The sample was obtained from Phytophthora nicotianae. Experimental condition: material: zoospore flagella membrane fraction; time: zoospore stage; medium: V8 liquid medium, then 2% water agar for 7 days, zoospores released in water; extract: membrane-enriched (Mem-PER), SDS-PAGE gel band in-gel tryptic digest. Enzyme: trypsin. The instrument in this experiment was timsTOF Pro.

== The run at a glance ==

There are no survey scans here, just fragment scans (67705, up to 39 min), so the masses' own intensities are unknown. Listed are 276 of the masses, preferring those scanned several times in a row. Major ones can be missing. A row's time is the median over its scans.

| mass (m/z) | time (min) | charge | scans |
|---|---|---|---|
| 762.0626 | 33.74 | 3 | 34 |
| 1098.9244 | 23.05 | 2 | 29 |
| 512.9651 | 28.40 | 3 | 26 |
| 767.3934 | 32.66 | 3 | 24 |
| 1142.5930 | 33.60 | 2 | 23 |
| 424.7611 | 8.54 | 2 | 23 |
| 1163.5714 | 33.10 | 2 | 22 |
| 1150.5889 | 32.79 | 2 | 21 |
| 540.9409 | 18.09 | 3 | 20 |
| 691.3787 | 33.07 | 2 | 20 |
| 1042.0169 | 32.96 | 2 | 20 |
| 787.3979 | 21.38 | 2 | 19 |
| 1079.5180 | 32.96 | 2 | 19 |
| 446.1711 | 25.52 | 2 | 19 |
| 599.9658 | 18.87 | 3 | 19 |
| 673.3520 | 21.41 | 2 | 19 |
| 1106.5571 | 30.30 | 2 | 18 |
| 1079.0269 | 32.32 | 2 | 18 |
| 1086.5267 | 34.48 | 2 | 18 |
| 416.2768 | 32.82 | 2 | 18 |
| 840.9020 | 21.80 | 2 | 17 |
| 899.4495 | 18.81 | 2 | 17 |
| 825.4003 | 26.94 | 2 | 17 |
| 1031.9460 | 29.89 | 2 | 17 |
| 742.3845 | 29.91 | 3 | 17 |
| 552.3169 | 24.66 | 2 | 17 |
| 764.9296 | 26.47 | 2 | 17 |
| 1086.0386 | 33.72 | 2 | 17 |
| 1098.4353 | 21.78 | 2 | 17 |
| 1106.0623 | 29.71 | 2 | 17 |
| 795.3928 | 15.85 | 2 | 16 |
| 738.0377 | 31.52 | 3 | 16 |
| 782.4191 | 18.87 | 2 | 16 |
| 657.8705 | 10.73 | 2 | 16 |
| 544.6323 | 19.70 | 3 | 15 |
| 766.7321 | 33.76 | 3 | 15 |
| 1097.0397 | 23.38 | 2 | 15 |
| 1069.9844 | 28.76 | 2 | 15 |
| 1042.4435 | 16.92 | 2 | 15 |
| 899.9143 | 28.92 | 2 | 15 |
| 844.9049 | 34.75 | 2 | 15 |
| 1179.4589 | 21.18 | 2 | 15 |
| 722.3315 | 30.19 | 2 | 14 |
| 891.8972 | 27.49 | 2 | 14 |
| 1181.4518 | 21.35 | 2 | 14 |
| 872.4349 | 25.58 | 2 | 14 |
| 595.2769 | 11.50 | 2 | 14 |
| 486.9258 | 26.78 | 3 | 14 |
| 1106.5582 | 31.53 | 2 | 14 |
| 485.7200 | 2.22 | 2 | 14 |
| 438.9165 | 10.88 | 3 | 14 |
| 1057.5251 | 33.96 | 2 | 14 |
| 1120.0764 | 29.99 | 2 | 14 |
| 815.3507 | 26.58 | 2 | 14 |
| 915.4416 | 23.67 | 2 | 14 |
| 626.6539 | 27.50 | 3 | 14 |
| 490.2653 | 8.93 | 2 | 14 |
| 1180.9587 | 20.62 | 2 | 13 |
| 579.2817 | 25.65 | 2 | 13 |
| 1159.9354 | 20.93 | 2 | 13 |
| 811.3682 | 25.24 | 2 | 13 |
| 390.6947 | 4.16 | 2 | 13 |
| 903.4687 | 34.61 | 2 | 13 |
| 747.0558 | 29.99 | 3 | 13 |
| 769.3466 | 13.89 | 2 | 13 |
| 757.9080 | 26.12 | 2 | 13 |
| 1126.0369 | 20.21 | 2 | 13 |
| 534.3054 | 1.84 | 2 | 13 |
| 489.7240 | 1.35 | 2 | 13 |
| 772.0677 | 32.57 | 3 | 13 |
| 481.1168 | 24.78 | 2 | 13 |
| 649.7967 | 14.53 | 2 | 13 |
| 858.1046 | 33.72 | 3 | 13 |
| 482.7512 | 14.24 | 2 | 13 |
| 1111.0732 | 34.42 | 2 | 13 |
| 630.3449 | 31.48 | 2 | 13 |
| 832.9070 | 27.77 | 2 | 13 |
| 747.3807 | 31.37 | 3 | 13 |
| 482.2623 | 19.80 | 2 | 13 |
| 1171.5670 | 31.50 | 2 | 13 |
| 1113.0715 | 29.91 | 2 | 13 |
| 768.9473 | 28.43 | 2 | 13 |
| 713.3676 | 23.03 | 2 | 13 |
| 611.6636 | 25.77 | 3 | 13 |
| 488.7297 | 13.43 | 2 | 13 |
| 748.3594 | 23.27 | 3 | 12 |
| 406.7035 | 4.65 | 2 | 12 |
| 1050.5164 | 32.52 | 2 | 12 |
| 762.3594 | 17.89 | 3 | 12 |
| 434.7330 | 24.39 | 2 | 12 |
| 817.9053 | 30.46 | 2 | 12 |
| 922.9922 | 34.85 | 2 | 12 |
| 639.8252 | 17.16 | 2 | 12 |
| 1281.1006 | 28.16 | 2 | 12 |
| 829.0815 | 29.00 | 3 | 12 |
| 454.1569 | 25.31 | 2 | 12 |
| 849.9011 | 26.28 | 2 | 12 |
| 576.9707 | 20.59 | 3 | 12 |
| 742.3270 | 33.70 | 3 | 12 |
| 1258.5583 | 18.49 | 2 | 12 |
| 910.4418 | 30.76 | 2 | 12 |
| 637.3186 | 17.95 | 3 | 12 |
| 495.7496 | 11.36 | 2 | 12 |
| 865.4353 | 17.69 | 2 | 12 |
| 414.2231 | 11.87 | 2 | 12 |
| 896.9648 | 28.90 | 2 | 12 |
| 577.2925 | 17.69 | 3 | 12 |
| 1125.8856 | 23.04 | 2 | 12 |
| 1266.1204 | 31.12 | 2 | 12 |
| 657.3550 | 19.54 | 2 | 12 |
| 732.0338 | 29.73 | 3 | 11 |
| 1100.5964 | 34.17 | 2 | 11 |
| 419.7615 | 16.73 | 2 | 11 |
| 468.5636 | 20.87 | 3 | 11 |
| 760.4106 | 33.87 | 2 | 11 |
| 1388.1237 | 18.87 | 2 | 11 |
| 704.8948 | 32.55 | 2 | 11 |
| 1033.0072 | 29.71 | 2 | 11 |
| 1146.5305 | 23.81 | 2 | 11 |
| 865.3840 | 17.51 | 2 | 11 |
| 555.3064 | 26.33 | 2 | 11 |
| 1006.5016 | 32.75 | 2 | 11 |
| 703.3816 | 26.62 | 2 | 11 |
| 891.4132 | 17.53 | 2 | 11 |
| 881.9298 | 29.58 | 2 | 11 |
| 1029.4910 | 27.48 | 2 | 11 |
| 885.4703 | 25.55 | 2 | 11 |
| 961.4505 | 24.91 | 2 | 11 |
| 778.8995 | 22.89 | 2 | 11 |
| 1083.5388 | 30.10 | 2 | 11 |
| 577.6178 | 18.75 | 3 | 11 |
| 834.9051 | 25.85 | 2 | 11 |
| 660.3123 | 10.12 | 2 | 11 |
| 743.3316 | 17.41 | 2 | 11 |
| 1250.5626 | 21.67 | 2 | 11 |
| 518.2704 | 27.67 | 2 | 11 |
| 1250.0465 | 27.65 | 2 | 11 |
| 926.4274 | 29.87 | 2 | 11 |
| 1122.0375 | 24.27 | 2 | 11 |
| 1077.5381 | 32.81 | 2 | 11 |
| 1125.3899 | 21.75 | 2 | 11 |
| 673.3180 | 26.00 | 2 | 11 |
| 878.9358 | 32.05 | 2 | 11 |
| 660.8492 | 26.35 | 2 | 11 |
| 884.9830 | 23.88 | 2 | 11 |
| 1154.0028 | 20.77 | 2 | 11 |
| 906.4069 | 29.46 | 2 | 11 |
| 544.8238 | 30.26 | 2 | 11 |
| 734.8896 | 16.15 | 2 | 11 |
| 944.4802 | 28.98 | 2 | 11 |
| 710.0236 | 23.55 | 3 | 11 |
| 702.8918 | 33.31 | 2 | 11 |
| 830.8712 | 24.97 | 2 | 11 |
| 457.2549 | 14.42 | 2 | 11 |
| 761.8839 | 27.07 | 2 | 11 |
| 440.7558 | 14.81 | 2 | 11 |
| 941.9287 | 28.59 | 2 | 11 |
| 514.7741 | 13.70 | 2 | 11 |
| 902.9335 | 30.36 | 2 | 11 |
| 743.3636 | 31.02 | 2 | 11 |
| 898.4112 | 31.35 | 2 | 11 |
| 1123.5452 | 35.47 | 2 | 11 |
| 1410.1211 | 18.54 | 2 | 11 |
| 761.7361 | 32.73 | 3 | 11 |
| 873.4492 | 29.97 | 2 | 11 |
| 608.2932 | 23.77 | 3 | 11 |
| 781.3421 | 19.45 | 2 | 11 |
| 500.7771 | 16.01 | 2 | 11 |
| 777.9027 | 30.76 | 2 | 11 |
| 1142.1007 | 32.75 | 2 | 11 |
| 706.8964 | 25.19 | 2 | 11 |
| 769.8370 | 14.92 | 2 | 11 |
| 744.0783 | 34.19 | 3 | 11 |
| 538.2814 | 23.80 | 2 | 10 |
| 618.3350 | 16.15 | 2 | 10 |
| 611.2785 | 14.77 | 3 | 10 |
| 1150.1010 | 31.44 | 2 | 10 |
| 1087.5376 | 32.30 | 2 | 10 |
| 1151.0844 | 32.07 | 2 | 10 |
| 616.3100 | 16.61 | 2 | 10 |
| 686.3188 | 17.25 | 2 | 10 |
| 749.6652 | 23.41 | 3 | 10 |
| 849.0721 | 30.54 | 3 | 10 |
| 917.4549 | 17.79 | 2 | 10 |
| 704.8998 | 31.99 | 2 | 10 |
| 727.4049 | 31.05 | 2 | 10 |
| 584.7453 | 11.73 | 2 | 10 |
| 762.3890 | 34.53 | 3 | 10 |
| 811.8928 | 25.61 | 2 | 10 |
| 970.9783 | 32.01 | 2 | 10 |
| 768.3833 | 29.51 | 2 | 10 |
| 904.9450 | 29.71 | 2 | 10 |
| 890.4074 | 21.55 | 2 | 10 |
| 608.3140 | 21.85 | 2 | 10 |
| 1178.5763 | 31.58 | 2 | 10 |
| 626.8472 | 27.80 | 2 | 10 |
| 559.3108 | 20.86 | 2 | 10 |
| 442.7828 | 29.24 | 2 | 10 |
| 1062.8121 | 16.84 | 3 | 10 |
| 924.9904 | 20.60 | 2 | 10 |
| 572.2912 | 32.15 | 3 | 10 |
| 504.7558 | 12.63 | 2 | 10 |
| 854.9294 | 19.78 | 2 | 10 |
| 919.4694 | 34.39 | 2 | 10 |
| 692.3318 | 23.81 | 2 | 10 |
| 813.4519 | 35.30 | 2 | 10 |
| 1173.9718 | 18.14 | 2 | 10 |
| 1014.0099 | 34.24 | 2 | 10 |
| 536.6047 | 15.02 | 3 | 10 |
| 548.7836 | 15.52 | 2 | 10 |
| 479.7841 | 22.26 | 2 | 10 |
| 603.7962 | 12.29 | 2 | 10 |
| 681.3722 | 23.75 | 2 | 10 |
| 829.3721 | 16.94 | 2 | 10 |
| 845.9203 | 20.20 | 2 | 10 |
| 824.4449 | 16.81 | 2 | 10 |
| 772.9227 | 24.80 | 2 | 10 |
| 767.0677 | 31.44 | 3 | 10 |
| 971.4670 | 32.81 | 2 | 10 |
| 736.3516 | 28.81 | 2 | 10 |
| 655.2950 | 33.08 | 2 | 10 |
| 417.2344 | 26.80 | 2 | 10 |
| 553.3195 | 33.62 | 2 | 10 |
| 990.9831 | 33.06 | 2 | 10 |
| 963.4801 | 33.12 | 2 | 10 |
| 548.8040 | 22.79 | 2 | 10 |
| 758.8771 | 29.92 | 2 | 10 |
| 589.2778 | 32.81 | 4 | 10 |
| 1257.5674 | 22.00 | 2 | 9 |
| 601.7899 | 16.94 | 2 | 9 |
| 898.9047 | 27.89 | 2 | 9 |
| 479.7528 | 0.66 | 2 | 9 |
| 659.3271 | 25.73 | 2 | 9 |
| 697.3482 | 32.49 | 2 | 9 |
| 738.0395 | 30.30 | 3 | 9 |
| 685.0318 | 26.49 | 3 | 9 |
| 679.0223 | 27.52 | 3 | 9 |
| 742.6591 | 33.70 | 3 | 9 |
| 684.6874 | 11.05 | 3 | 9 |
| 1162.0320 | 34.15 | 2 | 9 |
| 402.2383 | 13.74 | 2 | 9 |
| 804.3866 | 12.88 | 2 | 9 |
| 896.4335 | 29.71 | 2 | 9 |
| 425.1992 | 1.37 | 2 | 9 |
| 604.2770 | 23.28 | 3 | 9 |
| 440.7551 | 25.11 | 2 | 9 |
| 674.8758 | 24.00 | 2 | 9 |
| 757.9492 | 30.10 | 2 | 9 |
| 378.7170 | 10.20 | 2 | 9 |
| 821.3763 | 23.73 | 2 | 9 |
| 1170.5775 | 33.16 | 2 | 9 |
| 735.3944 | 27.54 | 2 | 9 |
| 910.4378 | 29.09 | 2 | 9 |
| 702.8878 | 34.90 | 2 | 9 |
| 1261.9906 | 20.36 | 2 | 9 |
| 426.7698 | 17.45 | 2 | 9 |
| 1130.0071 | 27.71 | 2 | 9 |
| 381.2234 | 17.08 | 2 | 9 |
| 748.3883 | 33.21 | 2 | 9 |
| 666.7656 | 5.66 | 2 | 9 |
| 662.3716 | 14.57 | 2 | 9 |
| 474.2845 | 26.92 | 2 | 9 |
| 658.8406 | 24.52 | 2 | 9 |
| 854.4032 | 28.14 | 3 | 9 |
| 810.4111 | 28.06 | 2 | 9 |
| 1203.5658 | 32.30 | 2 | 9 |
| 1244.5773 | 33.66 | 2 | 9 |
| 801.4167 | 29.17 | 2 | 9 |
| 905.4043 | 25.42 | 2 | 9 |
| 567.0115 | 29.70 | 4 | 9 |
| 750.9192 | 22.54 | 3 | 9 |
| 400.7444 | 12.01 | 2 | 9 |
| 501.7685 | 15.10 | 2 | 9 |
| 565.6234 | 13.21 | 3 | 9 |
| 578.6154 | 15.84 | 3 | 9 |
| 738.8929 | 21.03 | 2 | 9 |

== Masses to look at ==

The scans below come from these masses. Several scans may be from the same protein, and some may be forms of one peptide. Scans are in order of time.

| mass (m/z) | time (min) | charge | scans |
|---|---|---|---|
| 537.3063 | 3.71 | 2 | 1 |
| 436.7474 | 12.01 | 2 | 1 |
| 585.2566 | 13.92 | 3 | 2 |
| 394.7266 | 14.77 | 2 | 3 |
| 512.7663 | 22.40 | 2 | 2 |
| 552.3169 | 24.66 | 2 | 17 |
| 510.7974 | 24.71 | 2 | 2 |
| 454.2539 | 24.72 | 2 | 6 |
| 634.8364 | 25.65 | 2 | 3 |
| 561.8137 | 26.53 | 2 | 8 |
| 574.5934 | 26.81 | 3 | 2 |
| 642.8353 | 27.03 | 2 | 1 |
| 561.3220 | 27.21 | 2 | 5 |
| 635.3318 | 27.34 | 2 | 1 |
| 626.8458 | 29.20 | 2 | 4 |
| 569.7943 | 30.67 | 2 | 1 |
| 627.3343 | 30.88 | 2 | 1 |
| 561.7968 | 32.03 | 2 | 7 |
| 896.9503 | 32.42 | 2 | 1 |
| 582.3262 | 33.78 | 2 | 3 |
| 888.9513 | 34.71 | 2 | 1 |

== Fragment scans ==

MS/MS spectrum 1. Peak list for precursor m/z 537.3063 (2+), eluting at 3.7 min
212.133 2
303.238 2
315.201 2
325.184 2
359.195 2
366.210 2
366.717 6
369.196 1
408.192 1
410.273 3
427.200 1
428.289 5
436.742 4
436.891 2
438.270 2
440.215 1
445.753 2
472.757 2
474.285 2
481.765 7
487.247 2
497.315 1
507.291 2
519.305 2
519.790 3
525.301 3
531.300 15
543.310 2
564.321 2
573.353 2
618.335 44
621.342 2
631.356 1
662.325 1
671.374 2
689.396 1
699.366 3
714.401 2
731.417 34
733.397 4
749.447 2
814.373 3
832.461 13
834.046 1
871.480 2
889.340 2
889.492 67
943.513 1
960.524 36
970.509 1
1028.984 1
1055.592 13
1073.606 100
Suggested sequence: LAGTLSGGNKR (very strong, 99%)
Source protein: ABC transporter domain-containing protein (L914_08969, W2NBW0)
Annotated peaks:
325.184,b4-H2O
359.195,internal GTLS
366.210,y7(2+)
438.270,b5-H2O
474.285,y4
525.301,b6-H2O
531.300,y5
543.310,b6
618.335,y6
714.401,y7-NH3
731.417,y7
832.461,y8
871.480,y9-H2O
889.492,y9
943.513,y10-NH3
960.524,y10
1073.606,parent

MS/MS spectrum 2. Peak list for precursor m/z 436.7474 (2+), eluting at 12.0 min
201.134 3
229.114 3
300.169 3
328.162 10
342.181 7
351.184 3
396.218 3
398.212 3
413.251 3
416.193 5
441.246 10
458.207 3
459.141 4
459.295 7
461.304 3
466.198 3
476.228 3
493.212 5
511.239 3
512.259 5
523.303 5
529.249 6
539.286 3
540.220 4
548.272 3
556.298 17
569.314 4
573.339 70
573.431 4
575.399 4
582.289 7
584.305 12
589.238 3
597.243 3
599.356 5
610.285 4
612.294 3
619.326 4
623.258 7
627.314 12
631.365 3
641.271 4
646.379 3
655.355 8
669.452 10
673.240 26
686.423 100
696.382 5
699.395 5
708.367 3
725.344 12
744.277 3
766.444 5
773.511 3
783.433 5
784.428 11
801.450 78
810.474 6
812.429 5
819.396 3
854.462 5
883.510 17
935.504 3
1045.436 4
Suggested sequence: ADLNNVVK (very strong, 99%)
Source protein: ABC transporter domain-containing protein (L914_08969, W2NBW0)
Annotated peaks:
328.162,internal NNV
342.181,internal LNN
441.246,internal LNNV
459.295,y4
573.339,y5
610.285,b6-NH3
627.314,b6
686.423,y6
708.367,b7-H2O
783.433,y7-H2O
784.428,y7-NH3
801.450,y7

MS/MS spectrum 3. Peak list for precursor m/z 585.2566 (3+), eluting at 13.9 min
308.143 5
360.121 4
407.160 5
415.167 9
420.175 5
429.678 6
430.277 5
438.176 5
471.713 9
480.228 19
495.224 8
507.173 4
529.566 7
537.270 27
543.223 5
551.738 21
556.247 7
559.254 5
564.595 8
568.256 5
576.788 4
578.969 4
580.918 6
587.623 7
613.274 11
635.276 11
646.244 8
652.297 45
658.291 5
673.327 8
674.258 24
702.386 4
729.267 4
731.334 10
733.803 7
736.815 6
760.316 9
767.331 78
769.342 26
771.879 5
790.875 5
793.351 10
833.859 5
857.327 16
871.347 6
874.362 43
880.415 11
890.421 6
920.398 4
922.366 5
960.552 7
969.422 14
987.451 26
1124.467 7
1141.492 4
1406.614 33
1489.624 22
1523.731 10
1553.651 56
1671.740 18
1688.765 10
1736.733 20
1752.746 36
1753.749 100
Suggested sequence: SLM[Oxidation]HQM[Oxidation]NLDDFENK (very strong, 99%)
Source protein: ABC transporter domain-containing protein (L914_08969, W2NBW0)
Annotated peaks:
507.173,internal DDFE
537.270,y4
543.223,b9-NH3(2+)
551.738,b9(2+)
556.247,y13(3+)
613.274,b5
635.276,y10(2+)
652.297,y5
760.316,b6
767.331,y6
833.859,y13(2+)
857.327,b7-NH3
874.362,b7
880.415,y7
969.422,b8-H2O
987.451,b8
1124.467,y9-NH3
1141.492,y9
1406.614,y11
1553.651,y12

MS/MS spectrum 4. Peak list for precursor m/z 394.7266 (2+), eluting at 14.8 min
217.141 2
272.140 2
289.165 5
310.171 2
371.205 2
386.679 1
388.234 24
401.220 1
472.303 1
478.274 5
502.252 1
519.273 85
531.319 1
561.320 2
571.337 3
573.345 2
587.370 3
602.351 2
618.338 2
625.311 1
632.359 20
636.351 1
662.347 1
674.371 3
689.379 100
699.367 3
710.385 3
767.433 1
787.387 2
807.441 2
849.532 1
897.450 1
Suggested sequence: VGIMVGGR (very strong, 99%)
Source protein: ABC transporter domain-containing protein (L914_08969, W2NBW0)
Annotated peaks:
272.140,y3-NH3
289.165,y3
371.205,y4-NH3
388.234,y4
401.220,b4
502.252,y5-NH3
519.273,y5
632.359,y6
689.379,y7

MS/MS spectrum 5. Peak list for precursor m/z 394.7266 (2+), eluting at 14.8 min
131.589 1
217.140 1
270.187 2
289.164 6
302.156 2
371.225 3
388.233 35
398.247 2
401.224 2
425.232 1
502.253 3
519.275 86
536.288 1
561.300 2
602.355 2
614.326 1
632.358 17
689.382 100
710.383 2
Same precursor as scan 4 and at about the same time. The peaks in common include that scan's b4, y3, y4, y5, y6 and y7.
Suggested sequence: VGIMVGGR (very strong, 99%)
Source protein: ABC transporter domain-containing protein (L914_08969, W2NBW0)
Annotated peaks:
289.164,y3
302.156,internal GIM
388.233,y4
401.224,b4
502.253,y5-NH3
519.275,y5
632.358,y6
689.382,y7

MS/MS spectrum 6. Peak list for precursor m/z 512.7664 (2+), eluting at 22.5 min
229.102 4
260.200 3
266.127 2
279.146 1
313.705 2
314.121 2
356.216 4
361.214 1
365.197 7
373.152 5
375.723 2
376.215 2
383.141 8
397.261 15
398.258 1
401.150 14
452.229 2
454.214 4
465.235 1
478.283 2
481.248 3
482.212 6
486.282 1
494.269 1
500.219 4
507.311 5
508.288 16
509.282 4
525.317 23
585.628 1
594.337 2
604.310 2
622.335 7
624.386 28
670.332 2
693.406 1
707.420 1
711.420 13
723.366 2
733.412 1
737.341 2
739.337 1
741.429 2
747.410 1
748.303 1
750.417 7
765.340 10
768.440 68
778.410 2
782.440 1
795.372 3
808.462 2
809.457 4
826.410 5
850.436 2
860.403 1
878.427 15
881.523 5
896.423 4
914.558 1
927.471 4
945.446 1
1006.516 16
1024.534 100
Suggested sequence: C[Pyro-carbamidomethyl]LGSVQHLK (strong, 90%)
Source protein: ABC transporter domain-containing protein (L914_08969, W2NBW0)
Annotated peaks:
229.102,a2
260.200,y2
266.127,internal QH
314.121,b3
356.216,y6(2+)
365.197,internal VQH
375.723,y7-H2O(2+)
376.215,y7-NH3(2+)
383.141,b4-H2O
397.261,y3
401.150,b4
452.229,internal SVQH
478.283,internal VQHL
482.212,b5-H2O
500.219,b5
507.311,y4-H2O
508.288,y4-NH3
525.317,y4
624.386,y5
693.406,y6-H2O
711.420,y6
737.341,a7
748.303,b7-NH3
750.417,y7-H2O
765.340,b7
768.440,y7
860.403,b8-H2O
878.427,b8
881.523,y8
1024.534,parent

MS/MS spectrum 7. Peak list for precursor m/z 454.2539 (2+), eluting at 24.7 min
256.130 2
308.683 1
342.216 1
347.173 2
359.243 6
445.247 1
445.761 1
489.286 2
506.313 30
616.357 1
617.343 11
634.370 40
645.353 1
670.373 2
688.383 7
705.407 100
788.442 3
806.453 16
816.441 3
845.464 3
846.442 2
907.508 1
Suggested sequence: TTAQFALR (very strong, 99%)
Source protein: MARVEL domain-containing protein (L914_10627, W2N8Q4)
Annotated peaks:
256.130,b3-H2O
342.216,y3-NH3
347.173,internal AQF
359.243,y3
445.247,parent-H2O(2+)
489.286,y4-NH3
506.313,y4
617.343,y5-NH3
634.370,y5
688.383,y6-NH3
705.407,y6
788.442,y7-H2O
806.453,y7
907.508,parent

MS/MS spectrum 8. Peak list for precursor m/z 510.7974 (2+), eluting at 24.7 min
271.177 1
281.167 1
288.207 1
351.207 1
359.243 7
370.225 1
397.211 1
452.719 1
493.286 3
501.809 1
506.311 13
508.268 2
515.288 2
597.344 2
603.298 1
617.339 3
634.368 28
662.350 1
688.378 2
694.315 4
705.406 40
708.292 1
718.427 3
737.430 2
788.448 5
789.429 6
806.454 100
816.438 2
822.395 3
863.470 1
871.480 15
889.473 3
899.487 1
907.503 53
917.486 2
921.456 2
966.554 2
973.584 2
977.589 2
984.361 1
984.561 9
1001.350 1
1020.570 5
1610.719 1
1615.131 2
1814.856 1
Compared with scan 7, this peptide measures about 113.09 Da heavier. Recurring here: scan 7's y3, y4, y5, y6 and y7.
Suggested sequence: ITTAQFALR (very strong, 99%)
Source protein: MARVEL domain-containing protein (L914_10627, W2N8Q4)
Annotated peaks:
271.177,y2-NH3
288.207,y2
359.243,y3
506.311,y4
515.288,b5
617.339,y5-NH3
634.368,y5
662.350,b6
688.378,y6-NH3
705.406,y6
788.448,y7-H2O
789.429,y7-NH3
806.454,y7
907.503,y8

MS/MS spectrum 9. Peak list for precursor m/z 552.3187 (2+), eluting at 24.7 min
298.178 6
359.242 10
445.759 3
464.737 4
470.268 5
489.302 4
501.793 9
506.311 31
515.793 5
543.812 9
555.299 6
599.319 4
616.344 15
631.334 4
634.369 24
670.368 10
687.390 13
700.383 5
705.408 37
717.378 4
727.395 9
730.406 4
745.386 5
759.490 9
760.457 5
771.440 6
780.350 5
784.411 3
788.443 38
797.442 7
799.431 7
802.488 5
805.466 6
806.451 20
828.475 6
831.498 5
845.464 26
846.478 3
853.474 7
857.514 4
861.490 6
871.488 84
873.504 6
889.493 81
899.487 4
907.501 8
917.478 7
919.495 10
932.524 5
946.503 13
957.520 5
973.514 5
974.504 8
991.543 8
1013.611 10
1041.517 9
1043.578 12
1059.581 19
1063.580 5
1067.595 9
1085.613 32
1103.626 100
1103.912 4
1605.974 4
Compared with scan 8, the neutral mass is about 83.04 Da heavier. Shared peaks include scan 8's y3, y4, y5 and y6. Shifted by that mass: that scan's b6 to 745.386 (b7 here), y7 to 889.493 (y8 here).
Suggested sequence: TITT[Dehydrated]AQFALR (moderate, 65%) or TIT[Dehydrated]TAQFALR (very weak, 20%)
The doubt is over which residue is modified.
Source protein: MARVEL domain-containing protein (L914_10627, W2N8Q4)
Annotated peaks (top candidate):
298.178,b3-H2O
359.242,y3
470.268,b5
501.793,y9(2+)
506.311,y4
634.369,y5
705.408,y6
745.386,b7
788.443,y7
871.488,y8-H2O
889.493,y8
1103.626,parent

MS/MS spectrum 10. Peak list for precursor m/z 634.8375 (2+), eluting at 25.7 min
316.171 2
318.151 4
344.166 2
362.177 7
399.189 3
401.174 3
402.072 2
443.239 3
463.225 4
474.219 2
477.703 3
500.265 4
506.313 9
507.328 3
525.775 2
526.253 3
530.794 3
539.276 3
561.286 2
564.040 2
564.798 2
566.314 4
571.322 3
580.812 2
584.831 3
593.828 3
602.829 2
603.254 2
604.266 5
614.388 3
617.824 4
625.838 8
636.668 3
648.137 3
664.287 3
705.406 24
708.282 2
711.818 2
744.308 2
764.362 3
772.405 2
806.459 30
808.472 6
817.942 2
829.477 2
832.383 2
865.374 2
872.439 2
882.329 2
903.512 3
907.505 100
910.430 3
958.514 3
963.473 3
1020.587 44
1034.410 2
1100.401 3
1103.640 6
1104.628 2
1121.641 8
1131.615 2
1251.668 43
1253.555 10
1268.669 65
Against scan 8, the neutral mass is about 248.08 Da heavier. The peaks in common include that scan's y4, y6, y7 and y8. Shifted by that mass: scan 8's b6 to 910.430 (b8 here).
Suggested sequence: M[Oxidation]TITTAQFALR (very strong, 99%)
Source protein: MARVEL domain-containing protein (L914_10627, W2N8Q4)
Annotated peaks:
344.166,b3-H2O
362.177,b3
463.225,b4
506.313,y4
625.838,parent-H2O(2+)
705.406,y6
806.459,y7
907.505,y8
910.430,b8
963.473,b9-H2O
1020.587,y9
1103.640,y10-H2O
1104.628,y10-NH3
1121.641,y10
1268.669,parent

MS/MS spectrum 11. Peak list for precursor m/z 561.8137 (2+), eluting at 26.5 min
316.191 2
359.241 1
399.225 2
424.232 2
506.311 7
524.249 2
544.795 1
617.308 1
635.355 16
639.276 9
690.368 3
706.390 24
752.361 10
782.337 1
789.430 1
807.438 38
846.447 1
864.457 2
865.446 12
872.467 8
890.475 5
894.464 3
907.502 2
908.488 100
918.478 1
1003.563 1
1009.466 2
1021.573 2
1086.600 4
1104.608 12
Relative to scan 8, this peptide measures about 102.03 Da heavier. Shared peaks include that scan's y3 and y4. Moved by the same mass: that scan's b5 to 617.308 (b6 here), y6 to 807.438 (y7 here), y7 to 908.488 (y8 here).
Suggested sequence: TITTAQ[Deamidated]FALR (very strong, 99%)
Source protein: MARVEL domain-containing protein (L914_10627, W2N8Q4)
Annotated peaks:
316.191,b3
359.241,y3
399.225,b4-H2O
506.311,y4
617.308,b6
635.355,y5
706.390,y6
789.430,y7-H2O
807.438,y7
890.475,y8-H2O
908.488,y8
1003.563,y9-H2O
1021.573,y9

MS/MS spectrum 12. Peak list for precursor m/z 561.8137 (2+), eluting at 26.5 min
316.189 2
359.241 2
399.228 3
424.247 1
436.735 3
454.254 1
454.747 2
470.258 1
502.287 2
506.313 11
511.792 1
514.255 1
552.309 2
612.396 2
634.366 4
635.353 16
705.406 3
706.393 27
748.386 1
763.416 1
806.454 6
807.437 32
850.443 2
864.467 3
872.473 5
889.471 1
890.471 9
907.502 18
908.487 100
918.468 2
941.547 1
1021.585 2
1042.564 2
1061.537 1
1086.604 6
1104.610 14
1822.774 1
Same precursor as scan 11 and at about the same time. Recurring here: scan 11's b3, y3, y4, y5, y6, y7, y8 and y9.
Suggested sequence: TITTAQ[Deamidated]FALR (very strong, 99%)
Source protein: MARVEL domain-containing protein (L914_10627, W2N8Q4)
Annotated peaks:
316.189,b3
359.241,y3
399.228,b4-H2O
454.747,y8(2+)
470.258,b5-H2O
502.287,y9-H2O(2+)
506.313,y4
635.353,y5
706.393,y6
807.437,y7
890.471,y8-H2O
908.487,y8
1021.585,y9

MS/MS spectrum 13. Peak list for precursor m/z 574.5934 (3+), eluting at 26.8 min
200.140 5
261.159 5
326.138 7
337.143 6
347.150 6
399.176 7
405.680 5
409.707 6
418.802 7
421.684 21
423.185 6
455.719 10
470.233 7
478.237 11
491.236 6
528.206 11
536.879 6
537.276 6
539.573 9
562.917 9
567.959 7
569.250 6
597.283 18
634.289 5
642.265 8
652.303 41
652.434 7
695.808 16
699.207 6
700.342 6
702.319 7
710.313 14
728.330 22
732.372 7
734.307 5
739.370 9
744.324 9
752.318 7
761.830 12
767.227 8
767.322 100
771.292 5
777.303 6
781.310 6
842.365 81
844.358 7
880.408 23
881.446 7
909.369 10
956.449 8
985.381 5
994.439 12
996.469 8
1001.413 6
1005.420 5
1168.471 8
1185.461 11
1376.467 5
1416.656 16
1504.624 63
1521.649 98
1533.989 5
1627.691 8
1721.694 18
Against scan 3, the neutral mass is about 31.99 Da lighter. Shared peaks include that scan's y4, y5, y6 and y7. Shifted by that mass: that scan's b6 to 728.330, b7 to 842.365, y12 to 1521.649.
Suggested sequence: SLMHQMNLDDFENK (very strong, 99%)
Source protein: ABC transporter domain-containing protein (L914_08969, W2NBW0)
Annotated peaks:
261.159,y2
421.684,b7(2+)
478.237,b8(2+)
528.206,internal MHQM
537.276,y4
597.283,b5
634.289,y5-H2O
652.303,y5
695.808,y11(2+)
710.313,b6-H2O
728.330,b6
752.318,y12-H2O(2+)
767.322,y6
842.365,b7
880.408,y7
994.439,y8
1168.471,b10-NH3
1504.624,y12-NH3
1521.649,y12

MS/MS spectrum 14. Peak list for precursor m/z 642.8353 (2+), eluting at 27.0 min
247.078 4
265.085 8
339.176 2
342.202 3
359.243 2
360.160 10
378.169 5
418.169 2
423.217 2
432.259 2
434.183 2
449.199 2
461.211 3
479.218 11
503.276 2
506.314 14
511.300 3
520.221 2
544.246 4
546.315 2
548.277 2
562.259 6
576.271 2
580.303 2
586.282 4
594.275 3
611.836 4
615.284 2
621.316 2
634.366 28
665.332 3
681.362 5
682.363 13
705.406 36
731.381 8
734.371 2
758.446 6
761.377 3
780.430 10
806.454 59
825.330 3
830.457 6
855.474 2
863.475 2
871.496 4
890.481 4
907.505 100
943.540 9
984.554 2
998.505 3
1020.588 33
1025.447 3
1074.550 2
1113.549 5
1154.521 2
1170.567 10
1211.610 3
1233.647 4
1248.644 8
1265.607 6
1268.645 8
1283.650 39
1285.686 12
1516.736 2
Relative to scan 10, this peptide measures about 16.00 Da heavier. Shared peaks include that scan's y4, y6, y7, y8 and y9. Moved by the same mass: that scan's b3 to 378.169, b4 to 479.218.
Suggested sequence: M[Dioxidation]TITTAQFALR (strong, 90%)
Source protein: MARVEL domain-containing protein (L914_10627, W2N8Q4)
Annotated peaks:
247.078,b2-H2O
265.085,b2
359.243,y3
360.160,b3-H2O
378.169,b3
461.211,b4-H2O
479.218,b4
506.314,y4
562.259,b5-H2O
634.366,y5
705.406,y6
806.454,y7
890.481,y8-NH3
907.505,y8
1020.588,y9

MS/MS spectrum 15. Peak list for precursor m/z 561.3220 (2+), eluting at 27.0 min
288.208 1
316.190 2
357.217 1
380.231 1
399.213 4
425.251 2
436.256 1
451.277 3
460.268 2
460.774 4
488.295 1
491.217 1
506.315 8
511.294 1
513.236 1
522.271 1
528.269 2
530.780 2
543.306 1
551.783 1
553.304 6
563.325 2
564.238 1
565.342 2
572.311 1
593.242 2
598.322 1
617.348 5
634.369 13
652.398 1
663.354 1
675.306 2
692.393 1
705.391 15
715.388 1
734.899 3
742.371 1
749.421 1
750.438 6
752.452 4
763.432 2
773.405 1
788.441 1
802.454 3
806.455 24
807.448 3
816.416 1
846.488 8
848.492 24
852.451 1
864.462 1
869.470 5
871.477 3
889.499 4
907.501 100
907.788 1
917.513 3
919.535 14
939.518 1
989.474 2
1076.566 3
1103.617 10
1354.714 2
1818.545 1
Relative to scan 11, this peptide measures about 0.98 Da lighter. The peaks in common include that scan's b3 and y4. Moved by the same mass: that scan's y5 to 634.369, y6 to 705.391, y7 to 806.455, y8 to 907.501.
Suggested sequence: TITTAQFALR (very strong, 99%)
Source protein: MARVEL domain-containing protein (L914_10627, W2N8Q4)
Annotated peaks:
288.208,y2
316.190,b3
506.315,y4
598.322,b6-H2O
617.348,y5-NH3
634.369,y5
705.391,y6
788.441,y7-H2O
806.455,y7
816.416,b8-H2O
889.499,y8-H2O
907.501,y8

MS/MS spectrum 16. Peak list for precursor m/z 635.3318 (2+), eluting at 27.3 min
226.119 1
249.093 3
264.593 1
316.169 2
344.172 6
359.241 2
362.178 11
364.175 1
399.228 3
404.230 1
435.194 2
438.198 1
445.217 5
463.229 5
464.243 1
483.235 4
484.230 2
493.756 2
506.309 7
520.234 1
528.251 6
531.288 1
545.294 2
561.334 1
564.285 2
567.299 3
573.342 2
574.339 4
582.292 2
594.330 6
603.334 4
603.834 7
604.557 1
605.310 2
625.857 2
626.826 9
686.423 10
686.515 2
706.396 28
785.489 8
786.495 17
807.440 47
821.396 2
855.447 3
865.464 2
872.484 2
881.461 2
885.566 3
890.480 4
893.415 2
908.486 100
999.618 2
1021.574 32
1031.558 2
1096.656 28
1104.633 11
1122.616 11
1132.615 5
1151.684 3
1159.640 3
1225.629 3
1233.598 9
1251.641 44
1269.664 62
Relative to scan 10, the neutral mass is about 0.99 Da heavier. Recurring here: that scan's b3, b4 and y4. Moved by the same mass: that scan's y6 to 706.396, y7 to 807.440, y8 to 908.486, y9 to 1021.574, y10 to 1122.616.
Suggested sequence: M[Oxidation]TITTAQ[Deamidated]FALR (very strong, 98%)
Source protein: MARVEL domain-containing protein (L914_10627, W2N8Q4)
Annotated peaks:
249.093,b2
344.172,b3-H2O
359.241,y3
362.178,b3
399.228,b4-CH4SO
404.230,y7(2+)
445.217,b4-H2O
463.229,b4
506.309,y4
603.334,parent-CH4SO(2+)
626.826,parent-NH3(2+)
706.396,y6
807.440,y7
890.480,y8-H2O
893.415,b8-H2O
908.486,y8
1021.574,y9
1104.633,y10-H2O
1122.616,y10
1269.664,parent

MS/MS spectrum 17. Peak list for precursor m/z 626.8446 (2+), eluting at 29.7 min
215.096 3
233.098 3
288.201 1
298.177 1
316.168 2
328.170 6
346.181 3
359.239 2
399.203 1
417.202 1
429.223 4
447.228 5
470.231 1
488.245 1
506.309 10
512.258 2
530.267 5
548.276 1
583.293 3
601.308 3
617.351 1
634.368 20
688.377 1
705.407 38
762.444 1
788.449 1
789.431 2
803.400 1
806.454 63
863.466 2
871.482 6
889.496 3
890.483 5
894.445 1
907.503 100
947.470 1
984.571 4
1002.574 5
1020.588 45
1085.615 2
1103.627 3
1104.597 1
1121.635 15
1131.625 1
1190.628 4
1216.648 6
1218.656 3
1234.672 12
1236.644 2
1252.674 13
Compared with scan 10, this peptide measures about 15.99 Da lighter. Shared peaks include scan 10's y4, y6, y7, y8, y9 and y10. Moved by the same mass: scan 10's b4 to 447.228, b8 to 894.445.
Suggested sequence: MTITTAQFALR (very strong, 99%)
Source protein: MARVEL domain-containing protein (L914_10627, W2N8Q4)
Annotated peaks:
233.098,b2
288.201,y2
328.170,b3-H2O
346.181,b3
359.239,y3
447.228,b4
506.309,y4
530.267,b5-H2O
548.276,b5
601.308,b6-H2O
634.368,y5
688.377,y6-NH3
705.407,y6
788.449,y7-H2O
789.431,y7-NH3
806.454,y7
889.496,y8-H2O
890.483,y8-NH3
894.445,b8
907.503,y8
947.470,b9-H2O
1002.574,y9-H2O
1020.588,y9
1103.627,y10-H2O
1121.635,y10
1252.674,parent

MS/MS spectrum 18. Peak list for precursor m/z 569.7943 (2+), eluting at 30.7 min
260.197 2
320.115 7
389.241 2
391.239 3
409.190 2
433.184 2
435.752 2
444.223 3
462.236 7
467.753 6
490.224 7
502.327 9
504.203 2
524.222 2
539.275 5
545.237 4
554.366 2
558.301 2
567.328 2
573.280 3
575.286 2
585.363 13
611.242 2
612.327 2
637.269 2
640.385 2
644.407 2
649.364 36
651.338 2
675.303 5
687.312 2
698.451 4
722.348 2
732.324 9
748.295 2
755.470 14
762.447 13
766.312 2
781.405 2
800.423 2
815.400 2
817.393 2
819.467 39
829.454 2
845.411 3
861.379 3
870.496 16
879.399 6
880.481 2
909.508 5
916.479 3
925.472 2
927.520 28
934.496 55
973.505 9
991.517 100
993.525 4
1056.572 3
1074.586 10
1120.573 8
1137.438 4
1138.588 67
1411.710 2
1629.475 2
Suggested sequence: FGDGLM[Oxidation]LELK (very strong, 99%)
Source protein: ABC transporter domain-containing protein (L914_08969, W2NBW0)
Annotated peaks:
260.197,y2
389.241,y3
435.752,y8-CH4SO(2+)
467.753,y8(2+)
502.327,y4
585.363,y5-CH4SO
637.269,b6
649.364,y5
698.451,y6-CH4SO
755.470,y7-CH4SO
762.447,y6
815.400,b8-CH4SO
819.467,y7
861.379,b8-H2O
870.496,y8-CH4SO
879.399,b8
916.479,y8-H2O
927.520,y9-CH4SO
934.496,y8
973.505,y9-H2O
991.517,y9
1138.588,parent

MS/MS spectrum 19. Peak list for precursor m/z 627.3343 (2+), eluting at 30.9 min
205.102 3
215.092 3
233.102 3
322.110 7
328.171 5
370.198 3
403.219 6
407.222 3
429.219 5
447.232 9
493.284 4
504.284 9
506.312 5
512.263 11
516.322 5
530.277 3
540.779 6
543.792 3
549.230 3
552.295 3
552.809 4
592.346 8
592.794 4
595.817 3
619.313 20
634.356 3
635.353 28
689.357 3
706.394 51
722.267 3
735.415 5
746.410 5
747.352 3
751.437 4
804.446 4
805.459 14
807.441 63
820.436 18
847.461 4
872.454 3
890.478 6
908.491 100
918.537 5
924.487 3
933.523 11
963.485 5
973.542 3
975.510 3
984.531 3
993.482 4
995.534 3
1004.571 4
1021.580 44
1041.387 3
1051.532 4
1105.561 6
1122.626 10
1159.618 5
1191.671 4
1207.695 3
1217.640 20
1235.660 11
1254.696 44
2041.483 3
Against scan 17, the neutral mass is about 0.98 Da heavier. Recurring here: that scan's b4 and y4. Moved by the same mass: scan 17's y5 to 635.353, y6 to 706.394, y7 to 807.441, y8 to 908.491, y9 to 1021.580.
Suggested sequence: MTITTAQ[Deamidated]FALR (very strong, 99%)
Source protein: MARVEL domain-containing protein (L914_10627, W2N8Q4)
Annotated peaks:
205.102,a2
328.171,b3-H2O
429.219,b4-H2O
447.232,b4
506.312,y4
552.809,y10-H2O(2+)
619.313,b6
635.353,y5
706.394,y6
807.441,y7
890.478,y8-H2O
908.491,y8
1021.580,y9
1122.626,y10

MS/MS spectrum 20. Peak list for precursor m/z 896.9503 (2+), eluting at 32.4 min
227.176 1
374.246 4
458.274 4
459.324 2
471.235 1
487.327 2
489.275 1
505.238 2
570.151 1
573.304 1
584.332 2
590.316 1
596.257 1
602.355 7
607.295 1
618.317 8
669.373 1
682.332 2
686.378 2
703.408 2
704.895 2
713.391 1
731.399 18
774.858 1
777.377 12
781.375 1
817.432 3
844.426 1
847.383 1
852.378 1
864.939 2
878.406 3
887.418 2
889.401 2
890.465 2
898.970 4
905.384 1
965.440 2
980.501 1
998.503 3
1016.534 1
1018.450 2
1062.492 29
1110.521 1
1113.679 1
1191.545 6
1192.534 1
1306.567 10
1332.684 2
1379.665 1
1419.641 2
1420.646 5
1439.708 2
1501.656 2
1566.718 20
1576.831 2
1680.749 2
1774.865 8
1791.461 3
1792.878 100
Suggested sequence: ILFLDEPSTGM[Oxidation]DPVSR (weak, 50%) or IIFLDEPSTGM[Oxidation]DPVSR (weak, 50%)
I/L variants: identical fragment masses.
Source protein: ABC transporter domain-containing protein (L914_08969, W2NBW0)
Annotated peaks (top candidate):
227.176,b2
374.246,b3
458.274,y4
487.327,b4
489.275,internal LFLD
573.304,y5
602.355,b5
703.408,a6
713.391,b6-H2O
731.399,b6
774.858,y14-H2O(2+)
878.406,y8
965.440,y9
1016.534,b9
1062.492,y10
1191.545,y11
1306.567,y12
1419.641,y13
1566.718,y14
1792.878,parent

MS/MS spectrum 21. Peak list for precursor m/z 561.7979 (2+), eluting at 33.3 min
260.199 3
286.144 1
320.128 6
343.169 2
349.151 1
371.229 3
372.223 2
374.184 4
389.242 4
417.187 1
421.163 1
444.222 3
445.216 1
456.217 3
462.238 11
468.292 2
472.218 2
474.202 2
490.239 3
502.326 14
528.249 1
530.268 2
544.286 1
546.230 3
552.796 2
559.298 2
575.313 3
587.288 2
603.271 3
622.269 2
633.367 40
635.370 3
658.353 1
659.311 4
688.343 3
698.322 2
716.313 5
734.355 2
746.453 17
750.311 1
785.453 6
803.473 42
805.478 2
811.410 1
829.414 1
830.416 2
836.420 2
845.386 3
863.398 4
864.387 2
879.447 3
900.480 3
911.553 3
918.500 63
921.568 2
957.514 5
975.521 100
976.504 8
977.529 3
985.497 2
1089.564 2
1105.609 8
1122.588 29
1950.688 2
Against scan 18, this peptide measures about 15.99 Da lighter. Recurring here: that scan's y2, y3 and y4. Moved by the same mass: that scan's b8 to 863.398, y5 to 633.367, y6 to 746.453, y7 to 803.473, y8 to 918.500.
Suggested sequence: FGDGLMLELK (very strong, 99%)
Source protein: ABC transporter domain-containing protein (L914_08969, W2NBW0)
Annotated peaks:
260.199,y2
320.128,b3
371.229,y3-H2O
389.242,y3
472.218,b5-H2O
502.326,y4
552.796,parent-H2O(2+)
633.367,y5
734.355,b7
746.453,y6
785.453,y7-H2O
803.473,y7
845.386,b8-H2O
863.398,b8
900.480,y8-H2O
918.500,y8
957.514,y9-H2O
975.521,y9
1122.588,parent

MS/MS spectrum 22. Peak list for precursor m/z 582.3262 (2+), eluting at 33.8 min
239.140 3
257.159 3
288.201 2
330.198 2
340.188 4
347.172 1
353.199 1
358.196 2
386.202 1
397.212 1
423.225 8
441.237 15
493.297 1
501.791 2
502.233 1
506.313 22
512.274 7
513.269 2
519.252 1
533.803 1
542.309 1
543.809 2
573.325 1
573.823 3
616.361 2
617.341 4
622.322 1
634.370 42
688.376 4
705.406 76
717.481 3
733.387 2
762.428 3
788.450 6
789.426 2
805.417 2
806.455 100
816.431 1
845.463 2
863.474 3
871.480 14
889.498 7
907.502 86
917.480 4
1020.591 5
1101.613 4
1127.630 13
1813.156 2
Against scan 15, the neutral mass is about 42.01 Da heavier. Recurring here: scan 15's y2, y4, y5, y6, y7 and y8. Moved by the same mass: that scan's b3 to 358.196.
Suggested sequence: [Acetyl]-TITTAQFALR (very strong, 99%)
Source protein: MARVEL domain-containing protein (L914_10627, W2N8Q4)
Annotated peaks:
239.140,b2-H2O
288.201,y2
330.198,a3
340.188,b3-H2O
347.172,internal AQF
353.199,y6(2+)
358.196,b3
441.237,b4-H2O
501.791,y9-H2O(2+)
506.313,y4
512.274,b5-H2O
573.325,parent-H2O(2+)
617.341,y5-NH3
634.370,y5
688.376,y6-NH3
705.406,y6
788.450,y7-H2O
789.426,y7-NH3
805.417,b7
806.455,y7
889.498,y8-H2O
907.502,y8
1020.591,y9

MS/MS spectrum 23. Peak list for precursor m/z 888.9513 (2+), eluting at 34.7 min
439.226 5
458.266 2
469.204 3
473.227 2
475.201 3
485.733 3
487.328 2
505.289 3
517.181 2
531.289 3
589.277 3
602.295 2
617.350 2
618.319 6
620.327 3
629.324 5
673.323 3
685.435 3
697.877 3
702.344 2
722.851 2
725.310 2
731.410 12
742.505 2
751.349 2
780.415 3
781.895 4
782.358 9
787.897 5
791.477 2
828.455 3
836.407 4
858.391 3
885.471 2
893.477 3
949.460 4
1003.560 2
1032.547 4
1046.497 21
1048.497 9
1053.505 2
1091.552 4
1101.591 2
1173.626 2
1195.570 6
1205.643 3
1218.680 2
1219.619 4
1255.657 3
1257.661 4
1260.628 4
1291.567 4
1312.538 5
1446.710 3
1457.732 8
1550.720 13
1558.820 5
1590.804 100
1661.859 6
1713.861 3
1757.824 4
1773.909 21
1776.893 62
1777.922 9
Suggested sequence: ILFLDEPSTGMDPVSR (weak, 45%) or IIFLDEPSTGMDPVSR (weak, 45%)
I/L variants: identical fragment masses.
Source protein: ABC transporter domain-containing protein (L914_08969, W2NBW0)
Annotated peaks (top candidate):
458.266,y4
487.328,b4
731.410,b6
828.455,b7
1046.497,y10
1550.720,y14
1776.893,parent

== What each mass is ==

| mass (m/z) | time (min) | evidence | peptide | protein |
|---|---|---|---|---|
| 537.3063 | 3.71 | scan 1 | LAGTLSGGNKR | ABC transporter domain-containing protein (W2NBW0) |
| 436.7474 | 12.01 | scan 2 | ADLNNVVK | ABC transporter domain-containing protein (W2NBW0) |
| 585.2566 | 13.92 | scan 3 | SLM[Oxidation]HQM[Oxidation]NLDDFENK | ABC transporter domain-containing protein (W2NBW0) |
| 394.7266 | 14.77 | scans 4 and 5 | VGIMVGGR | ABC transporter domain-containing protein (W2NBW0) |
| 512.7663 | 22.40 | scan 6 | C[Pyro-carbamidomethyl]LGSVQHLK | ABC transporter domain-containing protein (W2NBW0) |
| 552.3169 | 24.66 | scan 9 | TITT[Dehydrated]AQFALR (site uncertain) | MARVEL domain-containing protein (W2N8Q4) |
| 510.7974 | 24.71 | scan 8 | ITTAQFALR | MARVEL domain-containing protein (W2N8Q4) |
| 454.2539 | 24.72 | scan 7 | TTAQFALR | MARVEL domain-containing protein (W2N8Q4) |
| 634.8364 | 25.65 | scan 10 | M[Oxidation]TITTAQFALR | MARVEL domain-containing protein (W2N8Q4) |
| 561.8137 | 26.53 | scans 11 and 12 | TITTAQ[Deamidated]FALR | MARVEL domain-containing protein (W2N8Q4) |
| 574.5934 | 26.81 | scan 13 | SLMHQMNLDDFENK | ABC transporter domain-containing protein (W2NBW0) |
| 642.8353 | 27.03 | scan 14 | M[Dioxidation]TITTAQFALR | MARVEL domain-containing protein (W2N8Q4) |
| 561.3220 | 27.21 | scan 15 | TITTAQFALR | MARVEL domain-containing protein (W2N8Q4) |
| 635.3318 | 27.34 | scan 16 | M[Oxidation]TITTAQ[Deamidated]FALR | MARVEL domain-containing protein (W2N8Q4) |
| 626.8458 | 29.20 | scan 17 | MTITTAQFALR | MARVEL domain-containing protein (W2N8Q4) |
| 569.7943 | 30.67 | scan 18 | FGDGLM[Oxidation]LELK | ABC transporter domain-containing protein (W2NBW0) |
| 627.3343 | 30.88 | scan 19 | MTITTAQ[Deamidated]FALR | MARVEL domain-containing protein (W2N8Q4) |
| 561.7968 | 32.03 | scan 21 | FGDGLMLELK | ABC transporter domain-containing protein (W2NBW0) |
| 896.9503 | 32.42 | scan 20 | ILFLDEPSTGM[Oxidation]DPVSR (I or L uncertain) | ABC transporter domain-containing protein (W2NBW0) |
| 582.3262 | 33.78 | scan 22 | [Acetyl]-TITTAQFALR | MARVEL domain-containing protein (W2N8Q4) |
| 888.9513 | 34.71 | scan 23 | ILFLDEPSTGMDPVSR (I or L uncertain) | ABC transporter domain-containing protein (W2NBW0) |

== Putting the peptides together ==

- Scans 1, 2, 3, 4, 5, 6, 13, 18, 20, 21 and 23: 7 peptides of ABC transporter domain-containing protein (L914_08969, W2NBW0). These scans cover residues 1650-1682, 1696-1711, 1747-1754, 1757-1765 and 1768-1777 of its 1948 residues.
- Scans 7, 8, 9, 10, 11, 12, 14, 15, 16, 17, 19 and 22: 4 peptides of MARVEL domain-containing protein (L914_10627, W2N8Q4). These scans cover residues 1-11 of its 357 residues.